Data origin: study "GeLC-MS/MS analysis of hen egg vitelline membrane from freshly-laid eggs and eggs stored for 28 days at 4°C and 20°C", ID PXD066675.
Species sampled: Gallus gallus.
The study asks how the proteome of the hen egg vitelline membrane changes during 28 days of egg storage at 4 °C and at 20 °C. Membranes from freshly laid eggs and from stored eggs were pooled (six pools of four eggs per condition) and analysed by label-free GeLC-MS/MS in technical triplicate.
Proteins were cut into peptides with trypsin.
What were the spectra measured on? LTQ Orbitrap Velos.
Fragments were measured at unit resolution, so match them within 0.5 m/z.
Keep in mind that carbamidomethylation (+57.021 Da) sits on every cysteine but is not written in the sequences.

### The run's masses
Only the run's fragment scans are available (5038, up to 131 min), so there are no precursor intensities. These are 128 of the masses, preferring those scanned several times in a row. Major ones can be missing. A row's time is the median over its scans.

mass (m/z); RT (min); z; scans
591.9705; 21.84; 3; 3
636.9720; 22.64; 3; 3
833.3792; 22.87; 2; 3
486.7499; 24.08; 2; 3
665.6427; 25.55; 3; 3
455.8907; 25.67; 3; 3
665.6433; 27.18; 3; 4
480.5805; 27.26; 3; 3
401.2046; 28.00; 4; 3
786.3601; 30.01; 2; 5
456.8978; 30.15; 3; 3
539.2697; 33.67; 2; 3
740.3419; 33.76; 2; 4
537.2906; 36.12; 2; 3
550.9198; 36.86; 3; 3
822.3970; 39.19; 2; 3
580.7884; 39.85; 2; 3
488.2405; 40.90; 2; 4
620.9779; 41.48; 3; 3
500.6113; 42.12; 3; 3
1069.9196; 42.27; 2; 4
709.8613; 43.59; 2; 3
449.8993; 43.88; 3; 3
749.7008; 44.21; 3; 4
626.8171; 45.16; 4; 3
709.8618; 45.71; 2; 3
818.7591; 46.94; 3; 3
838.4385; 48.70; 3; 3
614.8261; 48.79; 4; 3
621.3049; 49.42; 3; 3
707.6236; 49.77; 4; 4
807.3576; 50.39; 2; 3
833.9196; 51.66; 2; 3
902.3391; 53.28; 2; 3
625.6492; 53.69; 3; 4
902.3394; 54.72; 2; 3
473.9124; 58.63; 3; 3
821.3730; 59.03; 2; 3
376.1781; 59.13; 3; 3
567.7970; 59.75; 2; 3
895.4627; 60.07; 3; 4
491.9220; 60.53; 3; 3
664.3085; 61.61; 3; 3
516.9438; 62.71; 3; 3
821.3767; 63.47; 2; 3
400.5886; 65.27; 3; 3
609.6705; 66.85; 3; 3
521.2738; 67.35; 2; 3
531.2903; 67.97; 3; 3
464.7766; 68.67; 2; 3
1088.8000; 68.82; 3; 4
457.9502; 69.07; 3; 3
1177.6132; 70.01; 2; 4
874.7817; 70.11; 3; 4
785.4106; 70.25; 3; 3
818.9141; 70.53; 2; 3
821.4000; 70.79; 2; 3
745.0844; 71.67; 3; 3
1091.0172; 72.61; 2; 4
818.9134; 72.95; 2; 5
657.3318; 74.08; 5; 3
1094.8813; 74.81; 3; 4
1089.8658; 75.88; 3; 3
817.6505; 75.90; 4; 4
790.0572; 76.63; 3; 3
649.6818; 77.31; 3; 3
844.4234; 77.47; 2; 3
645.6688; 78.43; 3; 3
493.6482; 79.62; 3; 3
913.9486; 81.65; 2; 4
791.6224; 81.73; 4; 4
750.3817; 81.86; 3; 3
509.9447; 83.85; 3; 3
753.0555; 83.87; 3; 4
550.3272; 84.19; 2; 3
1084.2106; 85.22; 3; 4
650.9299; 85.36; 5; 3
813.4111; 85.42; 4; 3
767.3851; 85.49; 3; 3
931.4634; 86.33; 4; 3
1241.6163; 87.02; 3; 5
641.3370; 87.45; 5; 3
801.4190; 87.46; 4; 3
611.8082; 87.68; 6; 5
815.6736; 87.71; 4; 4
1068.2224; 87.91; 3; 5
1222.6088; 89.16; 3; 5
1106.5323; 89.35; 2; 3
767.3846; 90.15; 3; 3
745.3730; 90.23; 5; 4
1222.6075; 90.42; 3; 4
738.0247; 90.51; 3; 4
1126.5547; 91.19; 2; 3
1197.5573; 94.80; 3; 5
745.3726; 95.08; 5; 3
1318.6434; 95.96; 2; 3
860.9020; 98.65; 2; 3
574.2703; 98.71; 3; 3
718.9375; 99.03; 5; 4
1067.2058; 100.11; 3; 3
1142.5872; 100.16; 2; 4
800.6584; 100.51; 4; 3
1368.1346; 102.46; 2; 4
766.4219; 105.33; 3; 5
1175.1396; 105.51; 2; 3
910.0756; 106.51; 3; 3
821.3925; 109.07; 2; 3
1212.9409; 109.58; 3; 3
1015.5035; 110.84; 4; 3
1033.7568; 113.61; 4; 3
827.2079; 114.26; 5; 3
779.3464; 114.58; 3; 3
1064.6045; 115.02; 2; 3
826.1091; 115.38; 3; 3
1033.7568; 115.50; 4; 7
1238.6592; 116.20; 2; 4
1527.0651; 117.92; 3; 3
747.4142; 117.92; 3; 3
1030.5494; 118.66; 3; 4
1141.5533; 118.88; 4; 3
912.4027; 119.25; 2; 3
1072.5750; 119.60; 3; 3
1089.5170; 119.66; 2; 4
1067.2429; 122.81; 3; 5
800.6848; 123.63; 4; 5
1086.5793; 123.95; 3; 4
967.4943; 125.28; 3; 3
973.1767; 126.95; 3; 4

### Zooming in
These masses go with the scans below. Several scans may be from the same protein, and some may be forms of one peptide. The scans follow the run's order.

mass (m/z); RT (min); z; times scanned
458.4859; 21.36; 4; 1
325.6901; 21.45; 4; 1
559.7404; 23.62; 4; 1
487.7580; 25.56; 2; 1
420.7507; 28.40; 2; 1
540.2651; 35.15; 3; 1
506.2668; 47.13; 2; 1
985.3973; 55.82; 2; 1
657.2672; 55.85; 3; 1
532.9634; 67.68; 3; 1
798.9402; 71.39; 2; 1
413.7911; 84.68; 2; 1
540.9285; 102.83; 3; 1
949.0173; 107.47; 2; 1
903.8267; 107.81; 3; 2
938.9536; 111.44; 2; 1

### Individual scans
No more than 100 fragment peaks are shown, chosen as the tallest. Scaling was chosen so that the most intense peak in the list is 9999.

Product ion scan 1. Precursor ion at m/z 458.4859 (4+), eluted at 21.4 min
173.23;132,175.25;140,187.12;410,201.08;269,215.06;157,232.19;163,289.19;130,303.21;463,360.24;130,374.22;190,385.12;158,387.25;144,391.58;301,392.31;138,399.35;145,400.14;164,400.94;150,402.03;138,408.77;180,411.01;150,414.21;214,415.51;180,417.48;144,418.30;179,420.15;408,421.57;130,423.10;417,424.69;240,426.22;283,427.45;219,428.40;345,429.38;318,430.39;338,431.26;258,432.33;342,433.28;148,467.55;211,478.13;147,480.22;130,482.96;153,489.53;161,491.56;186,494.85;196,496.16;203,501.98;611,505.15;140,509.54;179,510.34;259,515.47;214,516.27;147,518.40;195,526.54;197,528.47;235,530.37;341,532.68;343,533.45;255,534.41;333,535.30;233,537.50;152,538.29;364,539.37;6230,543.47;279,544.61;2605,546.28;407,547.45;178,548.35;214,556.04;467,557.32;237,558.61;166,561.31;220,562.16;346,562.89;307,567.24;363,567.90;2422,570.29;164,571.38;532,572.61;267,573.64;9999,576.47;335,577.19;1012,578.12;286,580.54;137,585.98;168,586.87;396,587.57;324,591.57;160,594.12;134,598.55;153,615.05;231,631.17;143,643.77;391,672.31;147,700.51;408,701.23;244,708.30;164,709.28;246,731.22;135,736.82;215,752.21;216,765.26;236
Peptide candidates: no reliable match

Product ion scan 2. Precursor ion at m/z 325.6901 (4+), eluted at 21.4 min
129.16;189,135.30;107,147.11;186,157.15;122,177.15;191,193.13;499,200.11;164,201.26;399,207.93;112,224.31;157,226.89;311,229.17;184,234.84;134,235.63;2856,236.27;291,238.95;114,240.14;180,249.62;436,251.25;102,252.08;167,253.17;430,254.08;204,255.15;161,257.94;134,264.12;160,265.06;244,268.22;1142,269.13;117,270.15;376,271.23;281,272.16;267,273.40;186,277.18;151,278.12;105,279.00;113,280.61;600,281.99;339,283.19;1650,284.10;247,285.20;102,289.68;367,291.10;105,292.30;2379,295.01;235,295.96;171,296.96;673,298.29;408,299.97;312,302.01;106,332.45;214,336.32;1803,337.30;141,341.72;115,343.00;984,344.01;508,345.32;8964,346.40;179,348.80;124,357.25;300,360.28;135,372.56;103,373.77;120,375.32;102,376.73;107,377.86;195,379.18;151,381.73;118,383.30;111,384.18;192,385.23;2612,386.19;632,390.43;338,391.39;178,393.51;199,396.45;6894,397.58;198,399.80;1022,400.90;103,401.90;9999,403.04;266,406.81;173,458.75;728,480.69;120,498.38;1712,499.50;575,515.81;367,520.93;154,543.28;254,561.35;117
Peptide candidates:
- IRDLLERQEK, probability 99%
Interpreted peaks:
| m/z | ion |
|---|---|
| 268.22 | y(6)^3 |
| 270.15 | b(2) |
| 336.32 | y(5)-H2O^2 or b(8)-H2O^3 |
| 345.32 | y(5)^2 |
| 357.25 | a(3) |
| 385.23 | b(3) |
| 396.45 | y(9)^3 |
| 401.90 | y(6)^2 |
| 498.38 | b(4) |
| 499.50 | b(4)+i |
| 515.81 | y(8)^2 |

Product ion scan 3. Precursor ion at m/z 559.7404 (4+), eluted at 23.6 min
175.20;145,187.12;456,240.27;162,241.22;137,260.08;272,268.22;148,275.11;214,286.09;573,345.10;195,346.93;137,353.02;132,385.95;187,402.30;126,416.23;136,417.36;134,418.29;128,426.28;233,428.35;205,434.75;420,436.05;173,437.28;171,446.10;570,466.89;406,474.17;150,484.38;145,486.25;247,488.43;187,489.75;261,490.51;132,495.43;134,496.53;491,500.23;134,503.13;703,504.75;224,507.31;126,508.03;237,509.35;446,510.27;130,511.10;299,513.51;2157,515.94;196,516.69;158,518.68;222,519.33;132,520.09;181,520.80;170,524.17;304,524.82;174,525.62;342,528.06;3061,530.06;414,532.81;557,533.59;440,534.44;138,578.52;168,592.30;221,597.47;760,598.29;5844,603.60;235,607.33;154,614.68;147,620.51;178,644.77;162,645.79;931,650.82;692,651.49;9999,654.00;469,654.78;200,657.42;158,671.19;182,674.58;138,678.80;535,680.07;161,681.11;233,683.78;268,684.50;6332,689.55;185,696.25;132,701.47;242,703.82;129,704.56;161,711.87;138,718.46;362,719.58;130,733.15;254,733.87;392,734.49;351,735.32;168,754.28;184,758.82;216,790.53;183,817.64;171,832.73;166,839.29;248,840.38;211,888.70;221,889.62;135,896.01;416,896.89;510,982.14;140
Peptide candidates:
- DAVCPNLCTDDRDCPGDKK, probability 90%
Interpreted peaks:
| m/z | ion |
|---|---|
| 187.12 | b(2) |
| 275.11 | y(2) |
| 286.09 | b(3) |
| 446.10 | b(4) |
| 733.87 | y(12)^2 |

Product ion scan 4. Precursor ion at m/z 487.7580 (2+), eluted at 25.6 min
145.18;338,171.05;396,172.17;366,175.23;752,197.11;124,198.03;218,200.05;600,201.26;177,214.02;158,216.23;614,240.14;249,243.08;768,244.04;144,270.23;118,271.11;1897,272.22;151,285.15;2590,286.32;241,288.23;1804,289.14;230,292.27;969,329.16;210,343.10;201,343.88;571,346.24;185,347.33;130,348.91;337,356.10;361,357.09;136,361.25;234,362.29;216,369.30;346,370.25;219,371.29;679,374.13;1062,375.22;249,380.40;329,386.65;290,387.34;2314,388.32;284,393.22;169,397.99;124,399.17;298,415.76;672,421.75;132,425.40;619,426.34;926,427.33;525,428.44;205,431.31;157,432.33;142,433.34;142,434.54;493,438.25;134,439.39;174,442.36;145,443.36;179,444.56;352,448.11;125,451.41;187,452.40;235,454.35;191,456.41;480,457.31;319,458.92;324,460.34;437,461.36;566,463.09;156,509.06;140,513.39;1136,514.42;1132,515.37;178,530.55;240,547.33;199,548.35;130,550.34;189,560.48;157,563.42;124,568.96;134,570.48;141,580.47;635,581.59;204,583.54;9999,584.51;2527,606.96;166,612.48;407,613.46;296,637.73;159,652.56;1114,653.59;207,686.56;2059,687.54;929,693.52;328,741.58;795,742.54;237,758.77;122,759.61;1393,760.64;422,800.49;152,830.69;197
Peptide candidates:
- SGACP(+15.99)VVLR, probability 75%
Interpreted peaks:
| m/z | ion |
|---|---|
| 145.18 | b(2) |
| 175.23 | y(1) |
| 216.23 | b(3) |
| 288.23 | y(2) |
| 387.34 | y(3) |
| 388.32 | y(3)+i |
| 759.61 | y(6) |
| 760.64 | y(6)+i |

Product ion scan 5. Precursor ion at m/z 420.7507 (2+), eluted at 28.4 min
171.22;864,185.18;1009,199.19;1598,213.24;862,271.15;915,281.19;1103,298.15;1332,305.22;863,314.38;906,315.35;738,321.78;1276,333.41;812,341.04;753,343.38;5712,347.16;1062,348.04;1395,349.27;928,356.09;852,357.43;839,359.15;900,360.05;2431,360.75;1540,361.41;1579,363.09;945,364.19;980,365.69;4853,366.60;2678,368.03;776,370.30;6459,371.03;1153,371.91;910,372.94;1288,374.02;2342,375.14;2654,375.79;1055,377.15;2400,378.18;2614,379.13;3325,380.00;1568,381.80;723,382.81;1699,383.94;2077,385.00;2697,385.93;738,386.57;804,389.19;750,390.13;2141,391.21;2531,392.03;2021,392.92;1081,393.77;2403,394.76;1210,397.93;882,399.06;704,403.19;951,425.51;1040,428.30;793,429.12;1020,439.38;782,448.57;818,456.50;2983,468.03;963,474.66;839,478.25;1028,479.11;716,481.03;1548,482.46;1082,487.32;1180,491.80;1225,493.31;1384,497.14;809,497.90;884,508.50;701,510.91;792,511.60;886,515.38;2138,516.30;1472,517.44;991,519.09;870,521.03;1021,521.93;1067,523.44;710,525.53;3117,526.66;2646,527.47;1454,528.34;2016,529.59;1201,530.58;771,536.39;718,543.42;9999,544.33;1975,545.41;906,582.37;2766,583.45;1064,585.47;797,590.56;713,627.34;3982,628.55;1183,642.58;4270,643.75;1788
Peptide candidates:
- TPVSLPAR, probability 95%
Interpreted peaks:
| m/z | ion |
|---|---|
| 171.22 | a(2) |
| 199.19 | b(2) |
| 343.38 | y(3) |
| 370.30 | y(7)^2 |
| 439.38 | y(4)-NH3 |
| 456.50 | y(4) |
| 543.42 | y(5) |
| 544.33 | y(5)+i |
| 642.58 | y(6) |
| 643.75 | y(6)+i |

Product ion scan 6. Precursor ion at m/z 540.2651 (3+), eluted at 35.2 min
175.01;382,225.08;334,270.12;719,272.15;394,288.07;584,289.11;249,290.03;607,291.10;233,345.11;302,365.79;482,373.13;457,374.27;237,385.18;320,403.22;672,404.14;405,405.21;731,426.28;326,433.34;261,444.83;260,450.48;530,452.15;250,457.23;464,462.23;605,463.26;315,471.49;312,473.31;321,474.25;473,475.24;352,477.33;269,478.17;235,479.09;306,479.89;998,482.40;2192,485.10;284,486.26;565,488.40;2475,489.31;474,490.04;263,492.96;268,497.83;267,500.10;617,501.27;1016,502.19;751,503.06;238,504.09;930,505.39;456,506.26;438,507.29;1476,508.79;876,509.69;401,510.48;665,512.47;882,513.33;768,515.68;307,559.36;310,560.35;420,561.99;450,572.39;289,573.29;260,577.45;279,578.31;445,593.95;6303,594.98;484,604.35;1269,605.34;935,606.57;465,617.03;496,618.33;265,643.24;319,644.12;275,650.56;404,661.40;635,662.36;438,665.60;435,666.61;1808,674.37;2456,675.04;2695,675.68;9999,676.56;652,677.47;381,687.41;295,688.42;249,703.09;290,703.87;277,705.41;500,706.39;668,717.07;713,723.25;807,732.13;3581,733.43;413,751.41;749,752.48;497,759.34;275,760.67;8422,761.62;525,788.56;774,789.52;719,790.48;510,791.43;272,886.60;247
Peptide candidates:
- VGLYTQCM(+15.99)GPAHLR, probability 60%
- VGLYTQCMGPAH(+15.99)LR, probability 10%
- VGLYTQCMGP(+15.99)AHLR, probability 5%
Interpreted peaks (top candidate):
| m/z | ion |
|---|---|
| 433.34 | b(4) |
| 488.40 | y(12)^3 |
| 507.29 | y(13)^3 |
| 593.95 | y(10)^2 |
| 666.61 | b(12)^2 or y(11)-H2O^2 |
| 675.68 | y(11)^2 |
| 732.13 | y(12)^2 |
| 760.67 | y(13)^2 |

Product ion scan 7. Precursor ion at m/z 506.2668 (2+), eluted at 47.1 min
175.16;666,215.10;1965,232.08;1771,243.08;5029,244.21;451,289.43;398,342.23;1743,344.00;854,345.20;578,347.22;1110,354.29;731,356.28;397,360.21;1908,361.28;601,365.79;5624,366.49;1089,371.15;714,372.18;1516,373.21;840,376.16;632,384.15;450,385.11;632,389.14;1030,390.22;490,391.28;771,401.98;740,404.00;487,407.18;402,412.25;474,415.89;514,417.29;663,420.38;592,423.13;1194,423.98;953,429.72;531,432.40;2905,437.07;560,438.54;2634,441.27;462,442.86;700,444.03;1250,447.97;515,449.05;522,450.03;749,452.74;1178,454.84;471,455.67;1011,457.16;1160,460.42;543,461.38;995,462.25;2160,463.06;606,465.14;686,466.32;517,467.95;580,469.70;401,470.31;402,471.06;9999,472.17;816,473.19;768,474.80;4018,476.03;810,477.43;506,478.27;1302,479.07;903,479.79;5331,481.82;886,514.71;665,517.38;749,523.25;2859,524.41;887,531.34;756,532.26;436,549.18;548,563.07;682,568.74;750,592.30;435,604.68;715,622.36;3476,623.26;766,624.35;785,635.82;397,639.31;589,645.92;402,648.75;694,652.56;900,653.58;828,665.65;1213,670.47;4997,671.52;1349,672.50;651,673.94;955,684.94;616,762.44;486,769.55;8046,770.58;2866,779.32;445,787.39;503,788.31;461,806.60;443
Peptide candidates:
- IEVFYGQR, probability 95%
Interpreted peaks:
| m/z | ion |
|---|---|
| 175.16 | y(1) |
| 215.10 | a(2) |
| 243.08 | b(2) |
| 342.23 | b(3) |
| 360.21 | y(3) |
| 361.28 | y(3)+i |
| 523.25 | y(4) |
| 524.41 | y(4)+i |
| 670.47 | y(5) |
| 671.52 | y(5)+i |
| 769.55 | y(6) |
| 770.58 | y(6)+i |

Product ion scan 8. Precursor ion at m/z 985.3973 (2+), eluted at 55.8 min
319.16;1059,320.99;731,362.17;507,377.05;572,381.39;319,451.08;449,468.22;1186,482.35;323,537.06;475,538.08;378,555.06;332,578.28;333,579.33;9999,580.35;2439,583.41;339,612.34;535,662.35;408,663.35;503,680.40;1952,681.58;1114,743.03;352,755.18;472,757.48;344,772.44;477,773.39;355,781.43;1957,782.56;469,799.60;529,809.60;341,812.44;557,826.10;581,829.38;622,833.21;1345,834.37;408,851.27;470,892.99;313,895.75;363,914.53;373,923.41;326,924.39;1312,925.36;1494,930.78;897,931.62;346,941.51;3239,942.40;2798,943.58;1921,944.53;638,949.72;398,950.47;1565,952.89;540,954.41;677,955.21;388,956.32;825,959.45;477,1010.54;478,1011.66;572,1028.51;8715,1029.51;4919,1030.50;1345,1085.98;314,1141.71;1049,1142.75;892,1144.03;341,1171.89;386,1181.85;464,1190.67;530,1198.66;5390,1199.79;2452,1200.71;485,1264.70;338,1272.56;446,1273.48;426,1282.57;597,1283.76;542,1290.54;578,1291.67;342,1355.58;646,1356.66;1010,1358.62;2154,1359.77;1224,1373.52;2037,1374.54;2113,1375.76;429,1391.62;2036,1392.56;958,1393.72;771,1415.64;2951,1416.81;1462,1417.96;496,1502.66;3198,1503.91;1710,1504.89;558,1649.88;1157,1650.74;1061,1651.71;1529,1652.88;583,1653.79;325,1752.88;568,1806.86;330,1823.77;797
Peptide candidates:
- CCFSGCGLSCTTPYTAK, probability 99%
Interpreted peaks:
| m/z | ion |
|---|---|
| 319.16 | y(3) |
| 320.99 | b(2) |
| 468.22 | b(3) |
| 482.35 | y(4) |
| 555.06 | b(4) |
| 579.33 | y(5) |
| 580.35 | y(5)+i |
| 612.34 | b(5) |
| 662.35 | y(6)-H2O |
| 663.35 | y(6)-NH3 |
| 680.40 | y(6) |
| 681.58 | y(6)+i |
| 781.43 | y(7) |
| 782.56 | y(7)+i |
| 829.38 | b(7) |
| 923.41 | y(8)-H2O |
| 924.39 | b(8)-H2O |
| 925.36 | b(8)-NH3 |
| 941.51 | y(8) |
| 942.40 | b(8) |
| 943.58 | b(8)+i |
| 1010.54 | y(9)-H2O |
| 1028.51 | y(9) |
| 1029.51 | y(9)+i |
| 1141.71 | y(10) |
| 1142.75 | y(10)+i |
| 1198.66 | y(11) |
| 1199.79 | y(11)+i |
| 1272.56 | b(11)-H2O |
| 1273.48 | b(11)-H2O+i |
| 1290.54 | b(11) |
| 1291.67 | b(11)+i |
| 1358.62 | y(12) |
| 1359.77 | y(12)+i |
| 1373.52 | b(12)-H2O |
| 1374.54 | b(12)-NH3 |
| 1391.62 | b(12) |
| 1392.56 | b(12)+i |
| 1415.64 | y(13) |
| 1416.81 | y(13)+i |
| 1502.66 | y(14) |
| 1649.88 | y(15) |
| 1650.74 | y(15)+i |
| 1651.71 | b(14) |
| 1652.88 | b(14)+i |
| 1823.77 | b(16) |

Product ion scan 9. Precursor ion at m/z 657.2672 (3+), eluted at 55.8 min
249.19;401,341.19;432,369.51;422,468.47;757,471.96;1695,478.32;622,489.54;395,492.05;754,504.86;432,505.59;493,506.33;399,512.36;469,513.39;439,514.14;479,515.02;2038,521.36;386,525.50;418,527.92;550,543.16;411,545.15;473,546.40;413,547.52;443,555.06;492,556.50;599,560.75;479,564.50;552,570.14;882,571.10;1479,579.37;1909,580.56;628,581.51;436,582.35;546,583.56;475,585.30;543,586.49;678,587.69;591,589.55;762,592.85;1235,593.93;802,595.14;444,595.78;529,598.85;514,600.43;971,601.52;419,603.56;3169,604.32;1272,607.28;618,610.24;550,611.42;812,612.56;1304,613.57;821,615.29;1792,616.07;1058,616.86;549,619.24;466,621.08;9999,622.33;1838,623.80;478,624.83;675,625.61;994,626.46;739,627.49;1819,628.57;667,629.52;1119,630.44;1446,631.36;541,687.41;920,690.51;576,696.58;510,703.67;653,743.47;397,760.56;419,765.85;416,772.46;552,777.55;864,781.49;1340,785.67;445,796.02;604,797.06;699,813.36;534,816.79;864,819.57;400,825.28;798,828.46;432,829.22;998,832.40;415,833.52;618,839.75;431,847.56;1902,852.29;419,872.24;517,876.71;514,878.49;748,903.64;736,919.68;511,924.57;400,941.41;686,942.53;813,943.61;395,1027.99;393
The same neutral mass as scan 8, at another charge and at about the same time. Recurring here: scan 8's b(7), b(8), y(5), y(7) and y(8).
Peptide candidates:
- CCFSGCGLSCTTPYTAK, probability 99%
Interpreted peaks:
| m/z | ion |
|---|---|
| 471.96 | b(8)^2 |
| 515.02 | y(9)^2 |
| 579.37 | y(5) |
| 580.56 | y(5)+i |
| 687.41 | b(12)-H2O^2 |
| 781.49 | y(7) |
| 829.22 | b(7) |
| 941.41 | y(8) |
| 942.53 | b(8) |
| 943.61 | b(8)+i |

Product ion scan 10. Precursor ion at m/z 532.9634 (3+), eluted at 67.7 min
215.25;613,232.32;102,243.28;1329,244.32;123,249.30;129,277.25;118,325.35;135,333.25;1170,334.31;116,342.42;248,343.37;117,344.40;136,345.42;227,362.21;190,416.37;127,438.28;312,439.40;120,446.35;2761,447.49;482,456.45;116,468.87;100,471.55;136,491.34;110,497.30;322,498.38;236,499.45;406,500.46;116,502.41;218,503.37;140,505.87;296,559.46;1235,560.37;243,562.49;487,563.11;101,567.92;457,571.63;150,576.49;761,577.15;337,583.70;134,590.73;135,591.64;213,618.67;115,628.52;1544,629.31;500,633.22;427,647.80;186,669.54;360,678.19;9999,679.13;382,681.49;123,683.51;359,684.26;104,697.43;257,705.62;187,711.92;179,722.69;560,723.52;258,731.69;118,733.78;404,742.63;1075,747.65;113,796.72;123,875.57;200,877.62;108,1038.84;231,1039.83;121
Peptide candidates:
- LEVNKYQYLITGR, probability 99%
Interpreted peaks:
| m/z | ion |
|---|---|
| 243.28 | b(2) |
| 333.25 | y(3) |
| 342.42 | b(3) |
| 446.35 | y(4) |
| 447.49 | y(4)+i |
| 559.46 | y(5) |
| 560.37 | y(5)+i |
| 562.49 | y(9)-H2O^2 |
| 576.49 | b(9)^2 |
| 628.52 | y(10)^2 |
| 678.19 | y(11)^2 |
| 683.51 | b(11)^2 |
| 742.63 | y(12)^2 |
| 875.57 | b(7) |

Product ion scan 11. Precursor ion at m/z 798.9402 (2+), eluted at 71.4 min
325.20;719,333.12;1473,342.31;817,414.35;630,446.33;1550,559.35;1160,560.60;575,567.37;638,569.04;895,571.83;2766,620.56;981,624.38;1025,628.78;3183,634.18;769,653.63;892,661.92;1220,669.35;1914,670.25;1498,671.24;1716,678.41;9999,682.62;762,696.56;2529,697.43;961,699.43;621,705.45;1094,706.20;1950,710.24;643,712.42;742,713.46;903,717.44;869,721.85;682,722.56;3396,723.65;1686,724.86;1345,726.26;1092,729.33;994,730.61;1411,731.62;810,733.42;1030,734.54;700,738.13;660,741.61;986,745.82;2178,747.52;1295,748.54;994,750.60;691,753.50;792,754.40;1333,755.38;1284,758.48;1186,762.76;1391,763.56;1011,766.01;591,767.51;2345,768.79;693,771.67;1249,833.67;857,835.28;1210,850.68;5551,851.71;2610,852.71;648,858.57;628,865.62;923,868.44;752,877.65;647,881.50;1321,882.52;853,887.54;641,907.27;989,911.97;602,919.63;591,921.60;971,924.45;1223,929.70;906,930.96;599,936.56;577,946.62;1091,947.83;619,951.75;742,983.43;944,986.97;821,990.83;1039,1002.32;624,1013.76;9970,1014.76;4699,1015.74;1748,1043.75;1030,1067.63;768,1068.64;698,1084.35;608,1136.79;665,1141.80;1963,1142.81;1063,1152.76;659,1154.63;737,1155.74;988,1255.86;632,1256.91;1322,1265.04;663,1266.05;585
Same neutral mass as scan 10, at another charge, but 4 min later. Recurring here: that scan's b(3), y(4), y(5) and y(10)^2.
Peptide candidates:
- LEVNKYQYLITGR, probability 99%
Interpreted peaks:
| m/z | ion |
|---|---|
| 342.31 | b(3) |
| 446.33 | y(4) |
| 559.35 | y(5) |
| 567.37 | b(5)-NH3 |
| 628.78 | y(10)^2 |
| 722.56 | y(6) |
| 723.65 | y(6)+i |
| 730.61 | b(6)-NH3 |
| 731.62 | b(6)-NH3+i |
| 747.52 | b(6) |
| 850.68 | y(7) |
| 851.71 | y(7)+i |
| 858.57 | b(7)-NH3 |
| 1013.76 | y(8) |
| 1014.76 | y(8)+i |
| 1141.80 | y(9) |
| 1142.81 | y(9)+i |
| 1255.86 | y(10) |

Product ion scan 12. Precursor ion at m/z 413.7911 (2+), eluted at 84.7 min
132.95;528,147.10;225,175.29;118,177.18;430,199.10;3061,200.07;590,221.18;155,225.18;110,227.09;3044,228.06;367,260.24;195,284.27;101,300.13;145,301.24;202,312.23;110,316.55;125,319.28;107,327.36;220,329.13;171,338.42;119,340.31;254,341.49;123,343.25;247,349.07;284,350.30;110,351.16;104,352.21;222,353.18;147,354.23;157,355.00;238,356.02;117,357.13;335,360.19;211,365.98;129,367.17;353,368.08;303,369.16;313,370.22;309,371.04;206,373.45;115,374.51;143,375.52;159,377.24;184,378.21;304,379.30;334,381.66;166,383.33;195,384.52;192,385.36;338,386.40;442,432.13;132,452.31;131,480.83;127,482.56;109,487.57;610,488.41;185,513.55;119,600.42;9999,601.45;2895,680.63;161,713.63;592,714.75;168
Peptide candidates:
- LLINLIK, probability 50%
- LLINLLK, probability 50%
Interpreted peaks (top candidate):
| m/z | ion |
|---|---|
| 147.10 | y(1) |
| 199.10 | a(2) |
| 227.09 | b(2) |
| 340.31 | b(3) |
| 600.42 | y(5) |
| 601.45 | y(5)+i |
| 713.63 | y(6) |
| 714.75 | y(6)+i |

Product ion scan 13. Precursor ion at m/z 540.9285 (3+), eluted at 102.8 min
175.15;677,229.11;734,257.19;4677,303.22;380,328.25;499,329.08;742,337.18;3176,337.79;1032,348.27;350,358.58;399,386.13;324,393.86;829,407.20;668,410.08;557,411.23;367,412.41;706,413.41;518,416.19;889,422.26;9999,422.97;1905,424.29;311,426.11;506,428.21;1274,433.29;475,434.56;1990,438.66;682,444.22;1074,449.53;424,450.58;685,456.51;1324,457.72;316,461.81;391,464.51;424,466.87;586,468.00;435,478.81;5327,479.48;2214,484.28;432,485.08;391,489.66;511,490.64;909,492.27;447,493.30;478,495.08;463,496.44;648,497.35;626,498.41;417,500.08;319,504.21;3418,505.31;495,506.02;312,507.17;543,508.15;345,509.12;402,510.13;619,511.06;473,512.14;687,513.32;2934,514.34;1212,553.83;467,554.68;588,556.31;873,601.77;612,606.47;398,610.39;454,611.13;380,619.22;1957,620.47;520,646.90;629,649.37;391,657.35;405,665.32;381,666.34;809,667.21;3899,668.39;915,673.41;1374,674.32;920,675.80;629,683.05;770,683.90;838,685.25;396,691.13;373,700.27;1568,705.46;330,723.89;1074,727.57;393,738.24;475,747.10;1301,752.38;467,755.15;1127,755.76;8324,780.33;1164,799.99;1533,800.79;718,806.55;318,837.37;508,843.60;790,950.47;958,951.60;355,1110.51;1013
Peptide candidates: no peptide assigned

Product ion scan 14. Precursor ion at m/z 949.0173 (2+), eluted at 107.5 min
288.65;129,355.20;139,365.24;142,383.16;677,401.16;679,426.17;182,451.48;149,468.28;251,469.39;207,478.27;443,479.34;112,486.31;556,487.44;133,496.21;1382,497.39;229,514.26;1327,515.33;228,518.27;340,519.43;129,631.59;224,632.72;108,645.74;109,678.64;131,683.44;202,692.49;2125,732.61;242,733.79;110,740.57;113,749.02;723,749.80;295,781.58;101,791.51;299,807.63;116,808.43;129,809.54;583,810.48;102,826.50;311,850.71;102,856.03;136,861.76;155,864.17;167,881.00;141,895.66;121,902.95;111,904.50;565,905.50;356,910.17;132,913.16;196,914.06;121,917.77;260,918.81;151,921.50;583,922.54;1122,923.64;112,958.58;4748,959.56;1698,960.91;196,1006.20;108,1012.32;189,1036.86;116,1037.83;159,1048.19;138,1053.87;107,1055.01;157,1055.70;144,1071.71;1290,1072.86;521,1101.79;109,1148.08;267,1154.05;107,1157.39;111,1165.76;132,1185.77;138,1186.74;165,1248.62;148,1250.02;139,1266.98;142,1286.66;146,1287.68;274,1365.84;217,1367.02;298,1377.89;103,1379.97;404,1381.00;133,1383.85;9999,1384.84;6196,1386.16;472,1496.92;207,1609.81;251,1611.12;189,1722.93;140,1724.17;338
Peptide candidates:
- GLTEIPTNLPETITEIR, probability 99%
Interpreted peaks:
| m/z | ion |
|---|---|
| 383.16 | b(4)-H2O |
| 401.16 | b(4) |
| 486.31 | a(5) |
| 496.21 | b(5)-H2O |
| 497.39 | b(5)-H2O+i |
| 514.26 | b(5) |
| 515.33 | b(5)+i |
| 518.27 | y(4) |
| 519.43 | y(4)+i |
| 631.59 | y(5) |
| 632.72 | y(5)+i |
| 683.44 | y(12)-H2O^2 |
| 692.49 | y(12)^2 |
| 732.61 | y(6) |
| 733.79 | y(6)+i |
| 749.02 | y(13)^2 |
| 809.54 | b(8)-NH3 |
| 810.48 | b(8)-NH3+i |
| 826.50 | b(8) |
| 921.50 | b(9)-H2O |
| 922.54 | b(9)-NH3 |
| 923.64 | b(9)-NH3+i |
| 958.58 | y(8) |
| 959.56 | y(8)+i |
| 1071.71 | y(9) |
| 1072.86 | y(9)+i |
| 1365.84 | y(12)-H2O |
| 1379.97 | b(13) |
| 1381.00 | b(13)+i |
| 1383.85 | y(12) |
| 1384.84 | y(12)+i |
| 1496.92 | y(13) |
| 1609.81 | b(15) |

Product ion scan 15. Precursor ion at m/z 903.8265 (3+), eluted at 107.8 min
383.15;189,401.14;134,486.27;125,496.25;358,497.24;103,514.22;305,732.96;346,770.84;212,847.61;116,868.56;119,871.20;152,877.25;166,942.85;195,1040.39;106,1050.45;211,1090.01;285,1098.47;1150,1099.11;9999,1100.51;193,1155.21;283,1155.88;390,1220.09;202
Compared with scan 14, the neutral mass is about 812.44 Da heavier. The peaks in common include that scan's b(4) and b(5). Moved by the same mass, divided by the ion's charge: scan 14's y(12)^2 to 1098.47 (y(19)^2 here), y(13)^2 to 1155.21 (y(20)^2 here).
Peptide candidates:
- GLTEIPTNLPETITEIRLEQNSIK, probability 90%
Interpreted peaks:
| m/z | ion |
|---|---|
| 401.14 | b(4) |
| 496.25 | b(5)-H2O |
| 497.24 | b(5)-H2O+i |
| 514.22 | b(5) |
| 732.96 | y(19)^3 |
| 1050.45 | y(18)^2 |
| 1098.47 | y(19)^2 |
| 1155.21 | y(20)^2 |
| 1220.09 | y(21)^2 |

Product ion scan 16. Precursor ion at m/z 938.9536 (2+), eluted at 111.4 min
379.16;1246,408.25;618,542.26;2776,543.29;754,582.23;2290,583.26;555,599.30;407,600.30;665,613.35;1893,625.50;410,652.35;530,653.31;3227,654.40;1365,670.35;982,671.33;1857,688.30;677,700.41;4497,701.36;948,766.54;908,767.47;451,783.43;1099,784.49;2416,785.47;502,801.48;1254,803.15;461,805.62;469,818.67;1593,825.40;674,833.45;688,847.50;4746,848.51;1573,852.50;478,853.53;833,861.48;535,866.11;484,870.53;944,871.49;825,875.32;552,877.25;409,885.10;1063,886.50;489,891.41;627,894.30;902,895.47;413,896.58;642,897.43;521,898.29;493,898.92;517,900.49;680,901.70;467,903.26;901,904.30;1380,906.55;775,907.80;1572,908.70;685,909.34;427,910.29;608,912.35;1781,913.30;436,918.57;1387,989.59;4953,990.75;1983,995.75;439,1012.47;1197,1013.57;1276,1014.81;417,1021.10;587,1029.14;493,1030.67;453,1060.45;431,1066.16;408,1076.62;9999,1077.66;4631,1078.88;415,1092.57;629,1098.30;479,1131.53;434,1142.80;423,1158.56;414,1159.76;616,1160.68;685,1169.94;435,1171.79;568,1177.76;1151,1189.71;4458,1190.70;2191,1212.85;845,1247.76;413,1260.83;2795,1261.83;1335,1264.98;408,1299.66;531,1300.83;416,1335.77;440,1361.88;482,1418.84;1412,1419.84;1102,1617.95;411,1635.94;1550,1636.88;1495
Peptide candidates:
- QLGCGTALSAAFSAYFGR, probability 99%
Interpreted peaks:
| m/z | ion |
|---|---|
| 379.16 | y(3) |
| 542.26 | y(4) |
| 543.29 | y(4)+i |
| 599.30 | b(6)-H2O |
| 600.30 | b(6)-NH3 |
| 613.35 | y(5) |
| 670.35 | b(7)-H2O |
| 671.33 | b(7)-NH3 |
| 688.30 | b(7) |
| 700.41 | y(6) |
| 701.36 | y(6)+i |
| 783.43 | b(8)-H2O |
| 784.49 | b(8)-NH3 |
| 785.47 | b(8)-NH3+i |
| 801.48 | b(8) |
| 818.67 | y(16)^2 |
| 847.50 | y(7) |
| 848.51 | y(7)+i |
| 870.53 | b(9)-H2O |
| 900.49 | y(8)-H2O |
| 918.57 | y(8) |
| 989.59 | y(9) |
| 990.75 | y(9)+i |
| 1013.57 | b(11)-NH3 |
| 1030.67 | b(11) |
| 1076.62 | y(10) |
| 1077.66 | y(10)+i |
| 1159.76 | b(12)-H2O |
| 1160.68 | b(12)-NH3 |
| 1177.76 | b(12) |
| 1189.71 | y(11) |
| 1190.70 | y(11)+i |
| 1247.76 | b(13)-NH3 |
| 1260.83 | y(12) |
| 1261.83 | y(12)+i |
| 1335.77 | b(14) |
| 1361.88 | y(13) |
| 1418.84 | y(14) |
| 1419.84 | y(14)+i |
| 1635.94 | y(16) |
| 1636.88 | y(16)+i |

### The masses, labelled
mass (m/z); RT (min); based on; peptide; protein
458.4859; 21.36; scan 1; unlabelled; -
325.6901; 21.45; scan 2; IRDLLERQEK; Ovotransferrin (P02789)
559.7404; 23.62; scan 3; DAVCPNLCTDDRDCPGDKK; WFDC2
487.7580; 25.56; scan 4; SGACP(+15.99)VVLR (uncertain); WFDC2, if the peptide is right
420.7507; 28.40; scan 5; TPVSLPAR; Ovocleidin-116 (F1NSM7)
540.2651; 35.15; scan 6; VGLYTQCM(+15.99)GPAHLR (uncertain); SLIT2, if the peptide is right
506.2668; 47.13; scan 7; IEVFYGQR; CD163L
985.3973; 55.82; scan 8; CCFSGCGLSCTTPYTAK; WFDC2
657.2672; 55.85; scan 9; CCFSGCGLSCTTPYTAK; WFDC2
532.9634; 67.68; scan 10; LEVNKYQYLITGR; TIMP3
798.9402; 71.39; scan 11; LEVNKYQYLITGR; TIMP3
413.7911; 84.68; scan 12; LLINLIK (I or L uncertain); ALB
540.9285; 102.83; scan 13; unlabelled; -
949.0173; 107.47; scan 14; GLTEIPTNLPETITEIR; SLIT2
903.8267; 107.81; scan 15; GLTEIPTNLPETITEIRLEQNSIK; SLIT2
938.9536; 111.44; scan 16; QLGCGTALSAAFSAYFGR; CD163L

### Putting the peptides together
- Scans 3, 8 and 9: 2 peptides of WAP four-disulfide core domain 2 (WFDC2, A0A8V0YTD7). These scans cover residues 153-188 of its 282 residues. Scan 4 may belong here too.
- Scans 7 and 16: 2 peptides of Soluble scavenger receptor cysteine-rich domain-containing protein SSC5D (CD163L, A0A8V0XR98). These scans cover residues 193-210 and 274-281 of its 1012 residues.
- Scans 14 and 15: 2 peptides of Slit homolog 2 protein (SLIT2, A0A8V0Y6V4). These scans cover residues 293-316 of its 1533 residues. Scan 6 may belong here too.